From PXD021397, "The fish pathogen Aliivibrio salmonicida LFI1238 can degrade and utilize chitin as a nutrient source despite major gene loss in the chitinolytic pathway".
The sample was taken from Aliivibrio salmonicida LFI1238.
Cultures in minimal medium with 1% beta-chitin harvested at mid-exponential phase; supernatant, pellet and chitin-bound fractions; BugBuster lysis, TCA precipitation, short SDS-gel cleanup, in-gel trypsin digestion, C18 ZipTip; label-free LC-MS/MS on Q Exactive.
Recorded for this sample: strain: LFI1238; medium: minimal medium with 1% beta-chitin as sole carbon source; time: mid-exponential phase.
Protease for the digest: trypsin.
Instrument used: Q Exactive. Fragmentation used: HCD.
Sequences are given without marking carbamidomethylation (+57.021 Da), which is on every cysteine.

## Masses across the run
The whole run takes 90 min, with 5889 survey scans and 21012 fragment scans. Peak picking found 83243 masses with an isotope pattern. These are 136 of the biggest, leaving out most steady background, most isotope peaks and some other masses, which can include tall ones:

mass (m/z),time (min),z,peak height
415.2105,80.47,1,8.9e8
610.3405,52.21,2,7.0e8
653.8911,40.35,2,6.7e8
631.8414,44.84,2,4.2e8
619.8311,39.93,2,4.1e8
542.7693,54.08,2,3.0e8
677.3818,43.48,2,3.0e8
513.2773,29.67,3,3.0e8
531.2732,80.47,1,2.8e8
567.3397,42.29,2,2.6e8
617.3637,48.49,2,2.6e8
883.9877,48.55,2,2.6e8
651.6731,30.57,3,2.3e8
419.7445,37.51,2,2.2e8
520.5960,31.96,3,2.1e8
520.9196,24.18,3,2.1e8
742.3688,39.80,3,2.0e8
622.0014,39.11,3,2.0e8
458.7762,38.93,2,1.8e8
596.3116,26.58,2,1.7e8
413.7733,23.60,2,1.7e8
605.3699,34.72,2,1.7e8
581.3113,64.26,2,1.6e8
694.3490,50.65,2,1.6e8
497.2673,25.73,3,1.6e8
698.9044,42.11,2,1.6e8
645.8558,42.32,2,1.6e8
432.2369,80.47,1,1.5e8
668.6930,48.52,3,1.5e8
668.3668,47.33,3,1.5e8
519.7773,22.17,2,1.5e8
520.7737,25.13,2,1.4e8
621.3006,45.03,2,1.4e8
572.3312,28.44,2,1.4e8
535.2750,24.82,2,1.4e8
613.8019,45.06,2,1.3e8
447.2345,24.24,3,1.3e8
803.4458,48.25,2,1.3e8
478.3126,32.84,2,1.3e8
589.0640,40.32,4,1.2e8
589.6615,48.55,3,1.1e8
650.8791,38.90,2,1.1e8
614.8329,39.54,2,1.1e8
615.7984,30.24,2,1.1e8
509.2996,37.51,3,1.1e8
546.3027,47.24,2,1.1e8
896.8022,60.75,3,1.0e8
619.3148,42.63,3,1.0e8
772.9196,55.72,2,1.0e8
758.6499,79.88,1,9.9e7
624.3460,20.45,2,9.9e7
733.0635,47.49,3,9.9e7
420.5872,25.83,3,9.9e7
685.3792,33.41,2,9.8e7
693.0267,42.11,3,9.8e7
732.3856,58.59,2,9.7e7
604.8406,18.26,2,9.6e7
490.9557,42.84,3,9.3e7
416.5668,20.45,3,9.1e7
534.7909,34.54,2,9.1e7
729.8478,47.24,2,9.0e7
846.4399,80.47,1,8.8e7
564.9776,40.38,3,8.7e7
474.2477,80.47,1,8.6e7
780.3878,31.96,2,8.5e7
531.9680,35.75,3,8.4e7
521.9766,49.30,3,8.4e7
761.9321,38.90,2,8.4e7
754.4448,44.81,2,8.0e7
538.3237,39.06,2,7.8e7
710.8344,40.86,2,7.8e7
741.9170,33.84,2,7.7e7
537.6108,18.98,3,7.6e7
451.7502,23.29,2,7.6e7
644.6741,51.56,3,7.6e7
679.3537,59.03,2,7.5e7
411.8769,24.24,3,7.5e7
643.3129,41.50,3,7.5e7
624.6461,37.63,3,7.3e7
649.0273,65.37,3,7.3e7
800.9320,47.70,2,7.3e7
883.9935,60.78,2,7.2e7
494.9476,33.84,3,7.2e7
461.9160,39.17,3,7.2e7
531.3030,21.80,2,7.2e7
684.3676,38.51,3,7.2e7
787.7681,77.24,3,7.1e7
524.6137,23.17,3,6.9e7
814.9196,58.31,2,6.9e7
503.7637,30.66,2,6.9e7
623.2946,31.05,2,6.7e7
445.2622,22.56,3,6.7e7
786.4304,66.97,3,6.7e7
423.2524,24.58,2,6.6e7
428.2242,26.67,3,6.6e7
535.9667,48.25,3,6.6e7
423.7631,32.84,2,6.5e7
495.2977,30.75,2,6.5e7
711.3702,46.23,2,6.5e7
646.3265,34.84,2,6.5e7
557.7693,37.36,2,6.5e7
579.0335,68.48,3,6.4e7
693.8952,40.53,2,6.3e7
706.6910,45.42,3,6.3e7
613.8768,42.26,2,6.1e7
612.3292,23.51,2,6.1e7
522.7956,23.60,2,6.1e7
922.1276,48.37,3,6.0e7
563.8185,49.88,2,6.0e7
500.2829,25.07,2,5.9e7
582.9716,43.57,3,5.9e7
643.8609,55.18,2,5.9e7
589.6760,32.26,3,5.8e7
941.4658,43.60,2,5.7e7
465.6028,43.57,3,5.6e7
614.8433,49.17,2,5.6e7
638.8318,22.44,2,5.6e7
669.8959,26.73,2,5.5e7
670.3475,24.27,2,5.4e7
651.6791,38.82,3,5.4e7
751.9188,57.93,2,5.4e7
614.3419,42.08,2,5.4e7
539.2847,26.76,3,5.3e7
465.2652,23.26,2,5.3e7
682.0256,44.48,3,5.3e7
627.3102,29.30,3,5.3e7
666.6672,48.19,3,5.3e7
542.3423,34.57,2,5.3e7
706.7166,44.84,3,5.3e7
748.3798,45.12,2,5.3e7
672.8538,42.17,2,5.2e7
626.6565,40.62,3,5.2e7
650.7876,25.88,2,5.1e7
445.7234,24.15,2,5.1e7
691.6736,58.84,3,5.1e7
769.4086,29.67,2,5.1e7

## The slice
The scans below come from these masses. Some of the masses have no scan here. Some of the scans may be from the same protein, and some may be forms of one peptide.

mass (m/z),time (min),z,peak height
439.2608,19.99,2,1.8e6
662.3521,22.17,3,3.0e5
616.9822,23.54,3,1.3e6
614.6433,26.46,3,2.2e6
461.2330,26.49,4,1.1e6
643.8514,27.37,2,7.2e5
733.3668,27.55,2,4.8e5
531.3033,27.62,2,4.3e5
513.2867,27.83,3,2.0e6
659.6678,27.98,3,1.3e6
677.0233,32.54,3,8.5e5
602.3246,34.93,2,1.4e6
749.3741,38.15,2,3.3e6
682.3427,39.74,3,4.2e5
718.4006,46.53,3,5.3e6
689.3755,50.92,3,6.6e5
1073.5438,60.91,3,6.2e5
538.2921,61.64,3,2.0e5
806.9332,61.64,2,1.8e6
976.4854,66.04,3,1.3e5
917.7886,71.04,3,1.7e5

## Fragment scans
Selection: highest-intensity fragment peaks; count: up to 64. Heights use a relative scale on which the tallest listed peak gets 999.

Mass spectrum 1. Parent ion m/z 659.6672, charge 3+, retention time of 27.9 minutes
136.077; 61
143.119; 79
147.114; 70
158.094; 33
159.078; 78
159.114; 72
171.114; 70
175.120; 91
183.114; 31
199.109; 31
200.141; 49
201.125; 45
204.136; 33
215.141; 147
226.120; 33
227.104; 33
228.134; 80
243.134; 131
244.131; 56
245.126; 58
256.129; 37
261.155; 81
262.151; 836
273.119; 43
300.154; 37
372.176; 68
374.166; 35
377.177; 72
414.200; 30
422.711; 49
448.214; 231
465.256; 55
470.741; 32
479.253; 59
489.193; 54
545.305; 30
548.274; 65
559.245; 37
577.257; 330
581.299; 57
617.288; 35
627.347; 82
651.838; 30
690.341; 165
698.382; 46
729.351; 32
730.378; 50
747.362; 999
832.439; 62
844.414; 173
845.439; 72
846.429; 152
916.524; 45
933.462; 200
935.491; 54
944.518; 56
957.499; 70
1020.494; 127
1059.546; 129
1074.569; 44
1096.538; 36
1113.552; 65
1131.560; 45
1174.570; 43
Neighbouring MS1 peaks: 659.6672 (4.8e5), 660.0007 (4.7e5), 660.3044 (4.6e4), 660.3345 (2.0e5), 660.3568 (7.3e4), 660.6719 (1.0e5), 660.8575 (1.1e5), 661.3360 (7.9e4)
Fragment matches:
mz,ion
175.120,y1
262.151,y2
377.177,y3
448.214,y4
577.257,y5
690.341,y6
747.362,y7
846.429,y8
933.462,y9
1020.494,y10
159.078,b2
273.119,b3
374.166,b4
489.193,b5
617.288,b6
730.378,b7
844.414,b8
422.711,b8²⁺
957.499,b9
479.253,b9²⁺
1131.560,b11
158.094,y1-NH3
559.245,y5-H2O
729.351,y7-H2O
414.200,b8-NH3²⁺
470.741,b9-NH3²⁺
1113.552,b11-H2O
245.126,a3
143.119,internal-GL-CO
171.114,internal-GL
183.114,internal-LS-H2O
200.141,internal-LN-CO
201.125,internal-LS
215.141,internal-LE-CO
228.134,internal-LN
243.134,internal-LE
244.131,internal-DK
300.154,internal-GLE
Top hit: TGNTDKLNLSSVGLEADSR (prob. 0.99)

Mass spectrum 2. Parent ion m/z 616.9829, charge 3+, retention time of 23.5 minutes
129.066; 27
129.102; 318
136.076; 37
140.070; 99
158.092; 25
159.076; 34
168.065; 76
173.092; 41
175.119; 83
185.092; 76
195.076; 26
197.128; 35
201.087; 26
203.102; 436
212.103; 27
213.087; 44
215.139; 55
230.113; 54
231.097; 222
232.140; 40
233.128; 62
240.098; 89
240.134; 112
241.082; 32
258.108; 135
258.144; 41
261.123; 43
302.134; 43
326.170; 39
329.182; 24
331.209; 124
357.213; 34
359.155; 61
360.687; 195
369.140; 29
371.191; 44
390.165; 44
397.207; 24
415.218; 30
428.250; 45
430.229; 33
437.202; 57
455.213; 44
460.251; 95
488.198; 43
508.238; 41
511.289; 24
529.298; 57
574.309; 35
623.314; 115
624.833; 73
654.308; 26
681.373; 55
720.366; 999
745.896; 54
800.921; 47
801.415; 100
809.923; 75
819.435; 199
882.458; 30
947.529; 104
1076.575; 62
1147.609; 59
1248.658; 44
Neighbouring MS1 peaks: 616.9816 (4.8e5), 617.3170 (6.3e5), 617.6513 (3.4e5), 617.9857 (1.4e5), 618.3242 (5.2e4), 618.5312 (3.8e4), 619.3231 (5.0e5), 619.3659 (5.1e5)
Fragment matches:
mz,ion
175.119,y1
232.140,y2
331.209,y3
460.251,y4
623.314,y5
720.366,y6
360.687,y6²⁺
819.435,y7
947.529,y8
1076.575,y9
1147.609,y10
574.309,y10²⁺
1248.658,y11
624.833,y11²⁺
681.373,y12²⁺
745.896,y13²⁺
809.923,y14²⁺
231.097,b2
359.155,b3
488.198,b4
158.092,y1-NH3
800.921,y14-H2O²⁺
213.087,b2-H2O
203.102,a2
173.092,internal-TA
197.128,internal-VP
201.087,internal-AE
215.139,internal-LT
230.113,internal-EQ-CO
233.128,internal-PY-CO
240.098,internal-EQ-H2O
240.134,internal-EK-H2O
258.108,internal-EQ
258.144,internal-EK
261.123,internal-PY
302.134,internal-TAE
329.182,internal-AEK
357.213,internal-EKV
371.191,internal-QEL
390.165,internal-PYE
415.218,internal-ELTA
428.250,internal-AEKV
430.229,internal-TAEK
136.076,imm(Y)
Top hit: TEQELTAEKVPYEVGR (prob. 0.99)

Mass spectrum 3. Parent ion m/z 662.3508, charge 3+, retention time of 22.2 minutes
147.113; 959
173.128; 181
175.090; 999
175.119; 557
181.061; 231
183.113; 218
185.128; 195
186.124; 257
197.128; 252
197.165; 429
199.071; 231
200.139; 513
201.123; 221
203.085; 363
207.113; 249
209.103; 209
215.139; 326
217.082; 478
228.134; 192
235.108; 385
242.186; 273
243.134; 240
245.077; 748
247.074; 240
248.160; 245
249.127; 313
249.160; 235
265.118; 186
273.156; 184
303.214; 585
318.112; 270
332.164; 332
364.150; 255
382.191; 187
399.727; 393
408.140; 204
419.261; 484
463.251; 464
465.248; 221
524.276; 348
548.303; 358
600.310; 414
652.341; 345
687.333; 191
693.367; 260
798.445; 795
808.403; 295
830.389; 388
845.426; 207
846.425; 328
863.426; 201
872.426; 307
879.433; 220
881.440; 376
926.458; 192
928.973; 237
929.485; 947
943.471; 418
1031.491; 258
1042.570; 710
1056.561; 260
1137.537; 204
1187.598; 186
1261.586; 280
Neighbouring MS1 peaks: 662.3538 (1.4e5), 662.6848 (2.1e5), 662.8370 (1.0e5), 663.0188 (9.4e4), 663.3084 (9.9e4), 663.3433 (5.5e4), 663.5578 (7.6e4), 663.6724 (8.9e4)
Fragment matches:
mz,ion
147.113,y1
419.261,y4
548.303,y5
798.445,y7
399.727,y7²⁺
929.485,y8
465.248,y8²⁺
1042.570,y9
872.426,y16²⁺
928.973,y17²⁺
242.186,b2
830.389,b8
943.471,b9
1056.561,b10
1187.598,b11
863.426,y16-H2O²⁺
273.156,internal-SGK
382.191,internal-IMH
Top hit: KIEATDDGIIMHLESGKK (prob. 0.99)

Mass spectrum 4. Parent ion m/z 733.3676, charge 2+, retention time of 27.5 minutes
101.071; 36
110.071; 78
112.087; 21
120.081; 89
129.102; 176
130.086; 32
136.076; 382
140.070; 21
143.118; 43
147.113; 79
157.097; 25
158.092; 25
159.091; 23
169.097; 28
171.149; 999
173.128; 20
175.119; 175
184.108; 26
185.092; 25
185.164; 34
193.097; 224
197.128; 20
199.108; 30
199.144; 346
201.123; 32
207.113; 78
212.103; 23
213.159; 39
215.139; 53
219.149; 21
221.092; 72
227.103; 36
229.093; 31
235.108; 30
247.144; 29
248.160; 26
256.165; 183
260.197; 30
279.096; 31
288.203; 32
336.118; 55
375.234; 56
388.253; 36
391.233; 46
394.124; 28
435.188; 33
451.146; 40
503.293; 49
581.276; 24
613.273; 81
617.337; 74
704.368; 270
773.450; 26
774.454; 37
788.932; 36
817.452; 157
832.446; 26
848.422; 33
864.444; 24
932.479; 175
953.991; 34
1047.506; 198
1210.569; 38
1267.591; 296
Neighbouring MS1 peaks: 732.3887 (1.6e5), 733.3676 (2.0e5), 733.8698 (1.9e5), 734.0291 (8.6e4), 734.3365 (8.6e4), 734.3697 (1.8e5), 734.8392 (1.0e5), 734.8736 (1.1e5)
Fragment matches:
mz,ion
175.119,y1
288.203,y2
375.234,y3
503.293,y4
617.337,y5
704.368,y6
817.452,y7
932.479,y8
1047.506,y9
1210.569,y10
1267.591,y11
199.144,b2
256.165,b3
158.092,y1-NH3
171.149,a2
129.102,internal-VG-CO
157.097,internal-VG
173.128,internal-LS-CO
193.097,internal-GY-CO
201.123,internal-LS
221.092,internal-GY
279.096,internal-YD
336.118,internal-GYD
394.124,internal-YDD
435.188,internal-VGYD
451.146,internal-GYDD
101.071,imm(Q)
112.087,imm(R-NH3)
136.076,imm(Y)
Top hit: VVGYDDLSNQSLR (prob. 0.99)

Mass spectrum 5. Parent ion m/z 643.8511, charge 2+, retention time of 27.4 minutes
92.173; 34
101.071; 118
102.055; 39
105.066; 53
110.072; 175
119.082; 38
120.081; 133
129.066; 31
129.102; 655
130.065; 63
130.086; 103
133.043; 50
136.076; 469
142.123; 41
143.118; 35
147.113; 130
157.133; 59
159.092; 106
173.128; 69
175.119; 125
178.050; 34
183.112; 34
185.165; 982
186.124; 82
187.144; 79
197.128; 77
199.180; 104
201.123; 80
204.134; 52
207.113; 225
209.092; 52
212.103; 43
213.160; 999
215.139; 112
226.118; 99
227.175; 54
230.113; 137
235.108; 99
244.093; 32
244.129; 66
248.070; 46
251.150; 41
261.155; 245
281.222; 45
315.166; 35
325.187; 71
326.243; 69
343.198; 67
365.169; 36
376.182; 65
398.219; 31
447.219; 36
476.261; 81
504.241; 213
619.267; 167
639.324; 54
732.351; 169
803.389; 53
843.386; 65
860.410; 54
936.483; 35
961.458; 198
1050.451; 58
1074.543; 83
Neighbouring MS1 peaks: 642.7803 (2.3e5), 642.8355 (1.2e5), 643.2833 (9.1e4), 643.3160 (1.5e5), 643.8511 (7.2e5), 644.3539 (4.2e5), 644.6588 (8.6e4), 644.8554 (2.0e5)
Fragment matches:
mz,ion
147.113,y1
261.155,y2
376.182,y3
447.219,y4
504.241,y5
619.267,y6
732.351,y7
860.410,y8
961.458,y9
1074.543,y10
213.160,b2
326.243,b3
129.102,y1-H2O
130.086,y1-NH3
244.129,y2-NH3
843.386,y8-NH3
185.165,a2
129.066,internal-GA
187.144,internal-IT-CO
197.128,internal-IT-H2O
199.180,internal-LI-CO
212.103,internal-TQ-H2O
215.139,internal-IT
227.175,internal-LI
230.113,internal-TQ
244.093,internal-DGA
325.187,internal-ITQ-H2O
343.198,internal-ITQ
101.071,imm(Q)
Top hit: VLITQLDGADNK (prob. 0.99)

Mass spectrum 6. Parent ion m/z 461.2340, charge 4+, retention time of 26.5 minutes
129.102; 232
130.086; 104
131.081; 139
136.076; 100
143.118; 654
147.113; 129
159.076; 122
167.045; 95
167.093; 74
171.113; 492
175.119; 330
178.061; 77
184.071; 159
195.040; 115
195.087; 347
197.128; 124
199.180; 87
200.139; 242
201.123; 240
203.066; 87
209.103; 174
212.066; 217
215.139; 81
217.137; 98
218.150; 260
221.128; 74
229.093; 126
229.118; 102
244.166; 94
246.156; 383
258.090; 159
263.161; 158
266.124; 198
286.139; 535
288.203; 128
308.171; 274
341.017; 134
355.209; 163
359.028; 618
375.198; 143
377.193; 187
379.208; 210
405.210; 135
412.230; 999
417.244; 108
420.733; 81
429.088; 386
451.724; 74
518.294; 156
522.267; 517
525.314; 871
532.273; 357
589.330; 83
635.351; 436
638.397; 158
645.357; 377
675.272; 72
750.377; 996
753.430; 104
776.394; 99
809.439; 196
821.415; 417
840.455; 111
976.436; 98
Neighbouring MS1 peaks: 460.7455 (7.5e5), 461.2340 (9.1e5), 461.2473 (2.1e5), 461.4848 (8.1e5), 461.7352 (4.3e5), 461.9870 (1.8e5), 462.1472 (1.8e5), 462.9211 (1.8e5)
Fragment matches:
mz,ion
147.113,y1
218.150,y2
355.209,y3
412.230,y4
525.314,y5
263.161,y5²⁺
638.397,y6
753.430,y7
840.455,y8
420.733,y8²⁺
229.093,b2
129.102,y1-H2O
130.086,y1-NH3
200.139,y2-H2O
201.123,y2-NH3
212.066,b2-NH3
266.124,internal-GHA
308.171,internal-LGH
379.208,internal-LGHA
Top hit: NNTSLHSTFSDILGHAK (prob. 0.99)
Apparently also in the isolation window: VADLFEAR (2+), giving b2 171.113, y1 175.119, y2 246.156, b3 286.139, y3 375.198, y4 522.267, y5 635.351, y6 750.377, y7 821.415

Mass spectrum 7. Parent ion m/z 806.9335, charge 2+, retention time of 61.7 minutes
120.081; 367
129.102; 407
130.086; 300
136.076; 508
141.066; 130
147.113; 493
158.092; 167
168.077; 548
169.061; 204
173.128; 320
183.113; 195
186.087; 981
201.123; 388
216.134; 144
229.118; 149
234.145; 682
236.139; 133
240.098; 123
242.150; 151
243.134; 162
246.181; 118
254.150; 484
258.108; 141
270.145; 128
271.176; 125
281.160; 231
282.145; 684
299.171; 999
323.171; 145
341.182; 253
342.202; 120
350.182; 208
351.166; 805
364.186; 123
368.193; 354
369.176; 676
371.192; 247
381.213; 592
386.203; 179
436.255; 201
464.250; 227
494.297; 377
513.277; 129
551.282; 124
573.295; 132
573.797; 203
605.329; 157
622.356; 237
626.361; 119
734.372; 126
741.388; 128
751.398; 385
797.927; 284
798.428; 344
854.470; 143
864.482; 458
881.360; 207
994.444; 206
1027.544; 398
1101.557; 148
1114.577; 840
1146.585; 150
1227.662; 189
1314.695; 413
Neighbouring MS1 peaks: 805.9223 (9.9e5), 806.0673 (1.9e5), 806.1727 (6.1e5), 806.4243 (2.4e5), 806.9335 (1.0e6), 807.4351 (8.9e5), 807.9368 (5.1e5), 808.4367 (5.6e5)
Fragment matches:
mz,ion
147.113,y1
234.145,y2
381.213,y3
494.297,y4
622.356,y5
751.398,y6
864.482,y7
1027.544,y8
1114.577,y9
1227.662,y10
1314.695,y11
186.087,b2
299.171,b3
386.203,b4
129.102,y1-H2O
130.086,y1-NH3
216.134,y2-H2O
364.186,y3-NH3
605.329,y5-NH3
734.372,y6-NH3
168.077,b2-H2O
169.061,b2-NH3
281.160,b3-H2O
282.145,b3-NH3
368.193,b4-H2O
369.176,b4-NH3
1101.557,b10-H2O
158.092,a2
271.176,a3
797.927,parent-H2O²⁺
173.128,internal-IS-CO
183.113,internal-IS-H2O
201.123,internal-IS
240.098,internal-EQ-H2O
242.150,internal-QL
243.134,internal-LE
258.108,internal-EQ
371.192,internal-LEQ
120.081,imm(F)
136.076,imm(Y)
798.428,parent-H2O²⁺ iso1
Top hit: QGISLSYLEQLFSK (prob. 0.99)

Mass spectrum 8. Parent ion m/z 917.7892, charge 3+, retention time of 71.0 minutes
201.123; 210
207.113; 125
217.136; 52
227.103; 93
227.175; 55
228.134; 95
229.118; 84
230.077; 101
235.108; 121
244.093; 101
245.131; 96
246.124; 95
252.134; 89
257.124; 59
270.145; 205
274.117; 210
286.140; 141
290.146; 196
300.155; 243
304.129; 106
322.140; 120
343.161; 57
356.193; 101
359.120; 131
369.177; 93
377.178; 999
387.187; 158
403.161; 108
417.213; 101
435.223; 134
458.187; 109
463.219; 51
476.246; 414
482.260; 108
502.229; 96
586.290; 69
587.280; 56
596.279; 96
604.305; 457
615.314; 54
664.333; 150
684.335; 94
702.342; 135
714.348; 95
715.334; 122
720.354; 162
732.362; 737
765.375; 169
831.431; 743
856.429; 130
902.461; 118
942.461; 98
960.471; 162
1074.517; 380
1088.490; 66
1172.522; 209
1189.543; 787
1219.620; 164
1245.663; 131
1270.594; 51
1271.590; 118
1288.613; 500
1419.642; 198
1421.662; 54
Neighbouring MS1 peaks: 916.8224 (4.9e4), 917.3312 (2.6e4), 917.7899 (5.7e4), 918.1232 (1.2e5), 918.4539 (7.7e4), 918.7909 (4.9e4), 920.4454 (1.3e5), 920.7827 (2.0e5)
Fragment matches:
mz,ion
290.146,y2
377.178,y3
476.246,y4
604.305,y5
732.362,y6
831.431,y7
960.471,y8
1074.517,y9
1189.543,y10
1288.613,y11
1419.642,y12
201.123,b2
435.223,b4
720.354,b7
1219.620,b12
586.290,y5-H2O
587.280,y5-NH3
714.348,y6-H2O
715.334,y6-NH3
942.461,y8-H2O
1172.522,y10-NH3
1270.594,y11-H2O
1271.590,y11-NH3
270.145,b3-H2O
417.213,b4-H2O
702.342,b7-H2O
902.461,b9-H2O
207.113,internal-SF-CO
217.136,internal-LM-CO
228.134,internal-VQ
229.118,internal-LD
230.077,internal-DN
235.108,internal-SF
244.093,internal-NE
245.131,internal-LM
257.124,internal-QQ
286.140,internal-LDG
300.155,internal-LGE
304.129,internal-SSF-H2O
322.140,internal-SSF
343.161,internal-NEV
356.193,internal-VQQ
359.120,internal-DNE
387.187,internal-SLGE
458.187,internal-VDNE
463.219,internal-SFLD
Top hit: ISSFLDGISLGELMVDNEVQQVSDR (prob. 0.99)

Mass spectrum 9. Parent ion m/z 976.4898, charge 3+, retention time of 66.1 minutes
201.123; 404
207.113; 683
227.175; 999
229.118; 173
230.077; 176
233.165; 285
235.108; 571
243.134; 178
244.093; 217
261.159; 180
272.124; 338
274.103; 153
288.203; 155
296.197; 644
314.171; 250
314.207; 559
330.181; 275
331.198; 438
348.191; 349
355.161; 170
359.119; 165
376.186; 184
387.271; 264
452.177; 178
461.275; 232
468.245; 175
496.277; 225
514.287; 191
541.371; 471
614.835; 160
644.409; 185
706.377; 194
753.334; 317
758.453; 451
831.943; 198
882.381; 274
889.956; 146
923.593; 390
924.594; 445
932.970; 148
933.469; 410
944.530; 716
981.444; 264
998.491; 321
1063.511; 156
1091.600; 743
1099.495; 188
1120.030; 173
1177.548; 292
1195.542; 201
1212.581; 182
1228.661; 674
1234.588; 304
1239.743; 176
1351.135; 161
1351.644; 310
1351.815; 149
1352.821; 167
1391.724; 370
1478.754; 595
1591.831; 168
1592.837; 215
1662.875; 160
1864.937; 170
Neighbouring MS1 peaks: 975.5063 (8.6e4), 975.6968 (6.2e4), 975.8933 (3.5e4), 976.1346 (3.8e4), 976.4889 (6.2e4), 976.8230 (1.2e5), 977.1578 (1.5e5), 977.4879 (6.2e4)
Fragment matches:
mz,ion
288.203,y2
387.271,y3
644.409,y6
758.453,y7
944.530,y8
1091.600,y9
1228.661,y10
614.835,y10²⁺
1391.724,y11
1478.754,y12
1591.831,y13
1662.875,y14
831.943,y14²⁺
1864.937,y16
932.970,y16²⁺
998.491,y17²⁺
1120.030,y19²⁺
1177.548,y20²⁺
1351.135,y23²⁺
227.175,b2
314.207,b3
461.275,b4
1063.511,b9
296.197,b3-H2O
201.123,internal-LS
207.113,internal-SF-CO
229.118,internal-LD
230.077,internal-DN
233.165,internal-FL-CO
235.108,internal-SF
244.093,internal-NE
261.159,internal-FL
274.103,internal-SDA
330.181,internal-LSF-H2O
348.191,internal-LSF
359.119,internal-DNE
376.186,internal-FLD
1351.644,y23²⁺ iso1
1592.837,y13 iso1
Top hit: LLSFLDNEMSDALSYHFWNSGIVIR (prob. 0.99)

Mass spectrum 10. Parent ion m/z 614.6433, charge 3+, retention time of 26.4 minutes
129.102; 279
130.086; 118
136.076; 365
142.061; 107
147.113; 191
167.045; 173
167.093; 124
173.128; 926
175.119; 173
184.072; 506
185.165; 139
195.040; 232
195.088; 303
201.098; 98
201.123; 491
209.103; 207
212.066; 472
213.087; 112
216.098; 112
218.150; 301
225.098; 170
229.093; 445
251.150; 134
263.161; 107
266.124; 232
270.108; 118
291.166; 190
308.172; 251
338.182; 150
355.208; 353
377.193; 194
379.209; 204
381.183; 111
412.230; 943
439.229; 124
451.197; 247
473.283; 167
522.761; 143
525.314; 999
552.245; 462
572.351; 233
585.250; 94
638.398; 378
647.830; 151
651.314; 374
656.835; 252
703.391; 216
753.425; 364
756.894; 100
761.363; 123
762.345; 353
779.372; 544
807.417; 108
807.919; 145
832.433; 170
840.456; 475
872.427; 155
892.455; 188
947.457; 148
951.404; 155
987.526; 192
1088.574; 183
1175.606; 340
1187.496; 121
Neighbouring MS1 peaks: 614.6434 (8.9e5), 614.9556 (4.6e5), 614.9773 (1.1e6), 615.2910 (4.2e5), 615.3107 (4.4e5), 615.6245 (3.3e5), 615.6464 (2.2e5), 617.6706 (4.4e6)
Same neutral mass as scan 6, at another charge and at about the same time. The peaks in common include scan 6's y2, y3, y4, y5, y5²⁺, y6, y7 and y8.
Fragment matches:
mz,ion
147.113,y1
218.150,y2
355.208,y3
412.230,y4
525.314,y5
263.161,y5²⁺
638.398,y6
753.425,y7
840.456,y8
987.526,y9
1088.574,y10
1175.606,y11
656.835,y12²⁺
756.894,y14²⁺
807.417,y15²⁺
229.093,b2
129.102,y1-H2O
130.086,y1-NH3
201.123,y2-NH3
338.182,y3-NH3
647.830,y12-H2O²⁺
212.066,b2-NH3
1187.496,b11-NH3
201.098,a2
167.093,internal-GH-CO
195.088,internal-GH
209.103,internal-HA
216.098,internal-NT
225.098,internal-HS
251.150,internal-LH
266.124,internal-GHA
308.172,internal-LGH
379.209,internal-LGHA
439.229,internal-TSLH
807.919,y15²⁺ iso1
Top hit: NNTSLHSTFSDILGHAK (prob. 0.99)
Apparently also in the isolation window: TVETDGYNAIQVTCGSK (3+), giving y3 291.166, y4 451.197, y5 552.245, y6 651.314, y7 779.372, y8 892.455, b9 951.404

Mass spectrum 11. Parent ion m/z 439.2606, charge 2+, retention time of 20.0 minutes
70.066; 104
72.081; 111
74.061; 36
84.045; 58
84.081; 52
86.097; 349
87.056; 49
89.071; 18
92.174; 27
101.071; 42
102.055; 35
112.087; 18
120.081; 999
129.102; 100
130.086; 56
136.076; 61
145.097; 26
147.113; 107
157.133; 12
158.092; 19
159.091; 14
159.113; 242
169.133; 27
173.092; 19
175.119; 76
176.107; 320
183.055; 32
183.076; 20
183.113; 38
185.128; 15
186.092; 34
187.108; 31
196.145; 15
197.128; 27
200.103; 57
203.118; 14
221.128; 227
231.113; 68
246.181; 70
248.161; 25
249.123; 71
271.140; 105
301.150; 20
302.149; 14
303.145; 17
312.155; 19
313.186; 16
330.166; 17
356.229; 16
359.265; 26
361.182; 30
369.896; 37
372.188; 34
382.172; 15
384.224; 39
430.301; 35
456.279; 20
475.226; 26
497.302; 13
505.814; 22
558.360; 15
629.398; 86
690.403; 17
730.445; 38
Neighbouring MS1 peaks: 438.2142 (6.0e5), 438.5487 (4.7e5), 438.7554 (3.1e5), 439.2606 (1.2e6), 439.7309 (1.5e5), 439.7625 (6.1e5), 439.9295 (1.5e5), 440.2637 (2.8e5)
Fragment matches:
mz,ion
147.113,y1
246.181,y2
359.265,y3
430.301,y4
558.360,y5
629.398,y6
730.445,y7
249.123,b2
129.102,y1-H2O
130.086,y1-NH3
231.113,b2-H2O
302.149,b3-H2O
221.128,a2
145.097,internal-TA-CO
157.133,internal-AI-CO
173.092,internal-TA
185.128,internal-AI
200.103,internal-AQ
271.140,internal-AQA
301.150,internal-TAQ
313.186,internal-QAI
372.188,internal-TAQA
384.224,internal-AQAI
72.081,imm(V)
74.061,imm(T)
84.045,imm(Q-NH3)
84.081,imm(K-NH3)
86.097,imm(L/I)
101.071,imm(Q)
120.081,imm(F)
Top hit: FTAQAIVK (prob. 0.99)

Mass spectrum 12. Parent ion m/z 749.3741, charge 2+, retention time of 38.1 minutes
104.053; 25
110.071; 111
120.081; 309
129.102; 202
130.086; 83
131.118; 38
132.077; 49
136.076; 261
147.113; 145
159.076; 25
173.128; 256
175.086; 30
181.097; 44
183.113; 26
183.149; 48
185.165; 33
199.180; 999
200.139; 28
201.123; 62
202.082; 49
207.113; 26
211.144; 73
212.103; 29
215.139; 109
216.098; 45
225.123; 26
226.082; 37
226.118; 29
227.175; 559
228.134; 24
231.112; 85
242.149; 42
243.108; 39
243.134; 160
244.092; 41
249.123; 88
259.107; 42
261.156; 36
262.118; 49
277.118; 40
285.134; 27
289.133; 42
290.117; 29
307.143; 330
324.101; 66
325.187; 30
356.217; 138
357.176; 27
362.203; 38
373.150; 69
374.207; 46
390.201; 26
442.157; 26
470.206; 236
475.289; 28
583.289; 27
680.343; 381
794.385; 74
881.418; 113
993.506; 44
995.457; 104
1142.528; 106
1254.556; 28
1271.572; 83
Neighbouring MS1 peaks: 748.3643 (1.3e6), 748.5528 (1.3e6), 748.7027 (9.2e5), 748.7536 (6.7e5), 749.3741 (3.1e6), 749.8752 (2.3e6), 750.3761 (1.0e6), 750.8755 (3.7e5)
Fragment matches:
mz,ion
147.113,y1
307.143,y2
470.206,y3
583.289,y4
680.343,y5
794.385,y6
881.418,y7
995.457,y8
1142.528,y9
1271.572,y10
227.175,b2
356.217,b3
129.102,y1-H2O
130.086,y1-NH3
289.133,y2-H2O
290.117,y2-NH3
1254.556,y10-NH3
199.180,a2
183.149,internal-PL-CO
202.082,internal-NS
211.144,internal-PL
212.103,internal-NP
215.139,internal-LE-CO
225.123,internal-LE-H2O
243.134,internal-LE
249.123,internal-EF-CO
259.107,internal-EF-H2O
262.118,internal-FN
277.118,internal-EF
324.101,internal-YC
325.187,internal-NPL
374.207,internal-PLY
390.201,internal-LEF
120.081,imm(F)
136.076,imm(Y)
Top hit: ILEFNSNPLYCK (prob. 0.99)

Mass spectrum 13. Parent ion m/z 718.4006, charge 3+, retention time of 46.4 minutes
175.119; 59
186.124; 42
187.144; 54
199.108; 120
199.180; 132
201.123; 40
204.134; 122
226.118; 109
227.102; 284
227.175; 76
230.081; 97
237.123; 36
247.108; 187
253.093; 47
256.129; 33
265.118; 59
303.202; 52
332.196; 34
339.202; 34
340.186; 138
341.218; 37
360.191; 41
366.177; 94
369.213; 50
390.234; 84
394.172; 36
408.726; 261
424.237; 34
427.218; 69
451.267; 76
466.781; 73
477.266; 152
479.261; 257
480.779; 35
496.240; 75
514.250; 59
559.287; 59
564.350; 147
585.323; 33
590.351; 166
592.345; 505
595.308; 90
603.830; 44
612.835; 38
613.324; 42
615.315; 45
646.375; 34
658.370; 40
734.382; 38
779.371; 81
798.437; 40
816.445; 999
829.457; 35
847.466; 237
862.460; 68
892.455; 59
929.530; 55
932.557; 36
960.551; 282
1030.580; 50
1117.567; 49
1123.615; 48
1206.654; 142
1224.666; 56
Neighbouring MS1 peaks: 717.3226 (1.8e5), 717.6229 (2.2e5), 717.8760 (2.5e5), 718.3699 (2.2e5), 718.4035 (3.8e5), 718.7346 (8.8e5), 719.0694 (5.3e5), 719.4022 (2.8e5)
Fragment matches:
mz,ion
204.134,y2
303.202,y3
390.234,y4
477.266,y5
590.351,y6
816.445,y8
408.726,y8²⁺
929.530,y9
1030.580,y10
227.175,b2
479.261,b4
592.345,b5
847.466,b8
424.237,b8²⁺
960.551,b9
480.779,b9²⁺
1123.615,b10
1224.666,b11
612.835,b11²⁺
186.124,y2-H2O
798.437,y8-H2O
829.457,b8-H2O
1206.654,b11-H2O
603.830,b11-H2O²⁺
199.180,a2
451.267,a4
564.350,a5
932.557,a9
199.108,internal-PT
201.123,internal-IS
227.102,internal-PE
237.123,internal-YT-CO
247.108,internal-YT-H2O
253.093,internal-DH
256.129,internal-PTG
265.118,internal-YT
340.186,internal-IPE
366.177,internal-IDH
369.213,internal-IPTG
427.218,internal-PEIS
514.250,internal-PEISS
Top hit: LIDHIPTGIYTIPEISSVGK (prob. 0.99)

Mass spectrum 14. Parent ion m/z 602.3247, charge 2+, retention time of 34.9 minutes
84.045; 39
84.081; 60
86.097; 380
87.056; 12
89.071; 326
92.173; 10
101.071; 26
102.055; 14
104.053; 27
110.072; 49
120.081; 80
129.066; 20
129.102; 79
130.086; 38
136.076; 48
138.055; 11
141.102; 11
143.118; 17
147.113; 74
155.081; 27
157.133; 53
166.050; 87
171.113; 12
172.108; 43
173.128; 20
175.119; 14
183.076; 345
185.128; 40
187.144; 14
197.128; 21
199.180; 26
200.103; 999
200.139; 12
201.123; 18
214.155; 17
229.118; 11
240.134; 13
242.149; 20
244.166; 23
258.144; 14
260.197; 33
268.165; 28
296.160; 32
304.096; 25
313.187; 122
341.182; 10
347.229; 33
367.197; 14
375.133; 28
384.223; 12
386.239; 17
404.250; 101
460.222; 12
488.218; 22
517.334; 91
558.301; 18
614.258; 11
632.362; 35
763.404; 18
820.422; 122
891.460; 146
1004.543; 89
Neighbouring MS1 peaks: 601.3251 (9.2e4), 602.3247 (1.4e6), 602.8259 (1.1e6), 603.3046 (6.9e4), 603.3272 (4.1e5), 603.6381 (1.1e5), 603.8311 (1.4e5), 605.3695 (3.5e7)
Fragment matches:
mz,ion
147.113,y1
260.197,y2
347.229,y3
404.250,y4
517.334,y5
632.362,y6
763.404,y7
820.422,y8
891.460,y9
1004.543,y10
200.103,b2
313.187,b3
384.223,b4
129.102,y1-H2O
130.086,y1-NH3
386.239,y4-H2O
183.076,b2-NH3
296.160,b3-NH3
367.197,b4-NH3
172.108,a2
129.066,internal-AG
143.118,internal-IG-CO
157.133,internal-IA-CO
171.113,internal-IG
173.128,internal-SL-CO
185.128,internal-IA
201.123,internal-SL
214.155,internal-QI-CO
229.118,internal-DI
240.134,internal-IGS-H2O
242.149,internal-QI
258.144,internal-IGS
304.096,internal-GMD
375.133,internal-AGMD
84.045,imm(Q-NH3)
84.081,imm(K-NH3)
86.097,imm(L/I)
101.071,imm(Q)
104.053,imm(M)
Top hit: AQIAGMDIGSLK (prob. 0.99)

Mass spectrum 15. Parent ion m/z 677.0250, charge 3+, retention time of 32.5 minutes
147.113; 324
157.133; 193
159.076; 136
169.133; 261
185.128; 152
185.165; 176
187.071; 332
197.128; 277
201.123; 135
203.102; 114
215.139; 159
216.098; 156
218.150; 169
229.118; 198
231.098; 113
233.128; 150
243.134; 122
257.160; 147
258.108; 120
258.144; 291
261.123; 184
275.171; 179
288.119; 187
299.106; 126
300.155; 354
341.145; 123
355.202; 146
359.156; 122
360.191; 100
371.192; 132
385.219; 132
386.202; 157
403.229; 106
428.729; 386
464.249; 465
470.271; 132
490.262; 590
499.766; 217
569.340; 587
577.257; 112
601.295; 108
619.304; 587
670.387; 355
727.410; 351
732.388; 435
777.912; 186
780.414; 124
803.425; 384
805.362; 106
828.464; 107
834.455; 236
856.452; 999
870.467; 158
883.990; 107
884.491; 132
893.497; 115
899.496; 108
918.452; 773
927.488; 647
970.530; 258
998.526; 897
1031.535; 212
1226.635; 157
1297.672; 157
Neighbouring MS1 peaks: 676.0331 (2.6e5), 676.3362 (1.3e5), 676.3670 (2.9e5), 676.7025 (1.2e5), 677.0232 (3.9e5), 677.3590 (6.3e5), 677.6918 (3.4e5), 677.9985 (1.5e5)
Fragment matches:
mz,ion
147.113,y1
275.171,y2
403.229,y3
490.262,y4
619.304,y5
732.388,y6
803.425,y7
918.452,y8
1031.535,y9
470.271,b4
569.340,b5
670.387,b6
727.410,b7
856.452,b8
428.729,b8²⁺
927.488,b9
464.249,b9²⁺
998.526,b10
499.766,b10²⁺
1226.635,b12
1297.672,b13
257.160,y2-H2O
258.144,y2-NH3
385.219,y3-H2O
386.202,y3-NH3
601.295,y5-H2O
355.202,b7-H2O²⁺
899.496,a9
970.530,a10
157.133,internal-AL-CO
159.076,internal-TG
185.128,internal-AL
187.071,internal-GE
201.123,internal-VT
215.139,internal-IE-CO
216.098,internal-SQ
229.118,internal-LD
243.134,internal-IE
258.108,internal-GEA
288.119,internal-TGE
300.155,internal-EAV
359.156,internal-TGEA
371.192,internal-AALD
Top hit: RIEAVTGEAALDAIESQQK (prob. 0.99)

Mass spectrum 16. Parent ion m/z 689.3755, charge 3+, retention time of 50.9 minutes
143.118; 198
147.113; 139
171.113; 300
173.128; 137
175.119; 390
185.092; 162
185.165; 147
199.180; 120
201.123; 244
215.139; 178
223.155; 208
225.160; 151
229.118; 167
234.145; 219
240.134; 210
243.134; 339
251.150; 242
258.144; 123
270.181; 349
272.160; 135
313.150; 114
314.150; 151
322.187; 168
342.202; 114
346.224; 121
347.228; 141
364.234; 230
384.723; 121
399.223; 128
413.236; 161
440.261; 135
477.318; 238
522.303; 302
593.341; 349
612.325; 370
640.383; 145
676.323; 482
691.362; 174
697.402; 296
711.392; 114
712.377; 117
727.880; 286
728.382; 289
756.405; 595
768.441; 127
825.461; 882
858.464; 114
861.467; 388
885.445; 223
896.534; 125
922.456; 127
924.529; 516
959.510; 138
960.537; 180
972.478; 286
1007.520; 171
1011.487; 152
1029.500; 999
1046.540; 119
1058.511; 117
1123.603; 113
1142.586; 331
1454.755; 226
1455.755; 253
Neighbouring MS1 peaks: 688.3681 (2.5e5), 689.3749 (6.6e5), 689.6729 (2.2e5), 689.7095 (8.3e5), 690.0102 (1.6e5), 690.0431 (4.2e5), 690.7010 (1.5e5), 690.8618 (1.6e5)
Fragment matches:
mz,ion
175.119,y1
322.187,y2
522.303,y4
593.341,y5
756.405,y6
885.445,y7
972.478,y8
1029.500,y9
1142.586,y10
251.150,b2
364.234,b3
477.318,b4
640.383,b5
697.402,b6
768.441,b7
384.723,b7²⁺
825.461,b8
413.236,b8²⁺
924.529,b9
1011.487,y9-H2O
612.325,y11-H2O²⁺
346.224,b3-H2O
1455.755,b14-H2O
728.382,b14-H2O²⁺
223.155,a2
896.534,a9
173.128,internal-SI-CO
201.123,internal-SI
240.134,internal-IGS-H2O
258.144,internal-IGS
272.160,internal-ASI
Top hit: HIIIYGAGVIGSEYASIFR (prob. 0.99)
Apparently also in the isolation window: IGVLEVPSFYVGLAEDTKK (3+), giving y1 147.113, b2 171.113, b3 270.181, y6 691.362, y8 861.467, y9 960.537, y10 1123.603, y13 1454.755

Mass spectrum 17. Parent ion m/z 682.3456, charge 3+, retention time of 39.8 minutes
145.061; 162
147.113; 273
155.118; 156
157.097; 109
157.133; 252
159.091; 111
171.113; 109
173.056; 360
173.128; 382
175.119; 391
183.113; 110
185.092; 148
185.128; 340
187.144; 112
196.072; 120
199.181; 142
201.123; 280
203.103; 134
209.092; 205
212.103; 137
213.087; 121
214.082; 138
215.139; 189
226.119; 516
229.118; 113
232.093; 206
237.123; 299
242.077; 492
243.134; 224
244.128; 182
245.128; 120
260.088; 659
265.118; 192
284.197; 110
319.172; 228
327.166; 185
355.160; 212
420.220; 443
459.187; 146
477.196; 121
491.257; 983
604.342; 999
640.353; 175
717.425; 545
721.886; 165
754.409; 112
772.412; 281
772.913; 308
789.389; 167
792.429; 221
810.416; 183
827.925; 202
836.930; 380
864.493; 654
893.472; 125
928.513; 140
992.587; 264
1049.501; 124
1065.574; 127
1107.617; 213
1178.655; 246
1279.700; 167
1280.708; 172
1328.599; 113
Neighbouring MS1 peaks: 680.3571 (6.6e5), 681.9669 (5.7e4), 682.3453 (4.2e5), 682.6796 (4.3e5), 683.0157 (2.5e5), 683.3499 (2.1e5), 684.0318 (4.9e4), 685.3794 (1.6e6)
Fragment matches:
mz,ion
175.119,y1
319.172,y3
420.220,y4
491.257,y5
604.342,y6
717.425,y7
864.493,y8
992.587,y9
1107.617,y10
1178.655,y11
1279.700,y12
640.353,y12²⁺
721.886,y13²⁺
772.412,y14²⁺
836.930,y15²⁺
893.472,y16²⁺
173.056,b2
260.088,b3
1328.599,b12
827.925,y15-H2O²⁺
242.077,b3-H2O
355.160,b4-H2O
145.061,a2
232.093,a3
157.133,internal-IA-CO
173.128,internal-SI-CO
183.113,internal-SI-H2O
185.128,internal-IA
201.123,internal-SI
215.139,internal-IE-CO
237.123,internal-TY-CO
243.134,internal-IE
244.128,internal-DK
265.118,internal-TY
772.913,y14²⁺ iso1
1280.708,y12 iso1
Top hit: DGSIETYTADKFIIATGSR (prob. 0.99)

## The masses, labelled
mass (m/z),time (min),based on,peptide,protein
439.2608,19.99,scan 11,FTAQAIVK,sthA
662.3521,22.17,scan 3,KIEATDDGIIMHLESGKK,sthA
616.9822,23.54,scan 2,TEQELTAEKVPYEVGR,sthA
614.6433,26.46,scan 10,NNTSLHSTFSDILGHAK,sthA
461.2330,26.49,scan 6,NNTSLHSTFSDILGHAK,sthA
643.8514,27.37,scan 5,VLITQLDGADNK,alaS
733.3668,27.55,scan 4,VVGYDDLSNQSLR,alaS
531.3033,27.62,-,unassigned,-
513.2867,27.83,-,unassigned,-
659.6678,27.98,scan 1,TGNTDKLNLSSVGLEADSR,sthA
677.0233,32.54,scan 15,RIEAVTGEAALDAIESQQK,alaS
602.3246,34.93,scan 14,AQIAGMDIGSLK,sthA
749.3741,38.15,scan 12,ILEFNSNPLYCK,sthA
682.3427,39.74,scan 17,DGSIETYTADKFIIATGSR,sthA
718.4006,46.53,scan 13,LIDHIPTGIYTIPEISSVGK,sthA
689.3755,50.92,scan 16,HIIIYGAGVIGSEYASIFR,sthA
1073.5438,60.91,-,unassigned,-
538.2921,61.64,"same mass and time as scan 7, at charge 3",QGISLSYLEQLFSK,iscR
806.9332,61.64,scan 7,QGISLSYLEQLFSK,iscR
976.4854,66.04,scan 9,LLSFLDNEMSDALSYHFWNSGIVIR,sthA
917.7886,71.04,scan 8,ISSFLDGISLGELMVDNEVQQVSDR,iscR

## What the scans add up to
- Scans 1, 2, 3, 6, 9, 10, 11, 12, 13, 14, 16 and 17: 11 peptides of Soluble pyridine nucleotide transhydrogenase (sthA, B6ENT7). These scans cover residues 68-96, 136-154, 183-201, 216-240, 247-264, 277-295, 333-340, 347-382 and 391-402 of its 471 residues.
- Scans 4, 5 and 15: 3 peptides of Alanine--tRNA ligase (alaS, B6ENH9). These scans cover residues 268-280, 692-710 and 757-768 of its 860 residues.
- Scans 7 and 8: 2 peptides of HTH-type transcriptional regulator IscR (iscR, B6EGX4). These scans cover residues 35-48 and 117-141 of its 168 residues.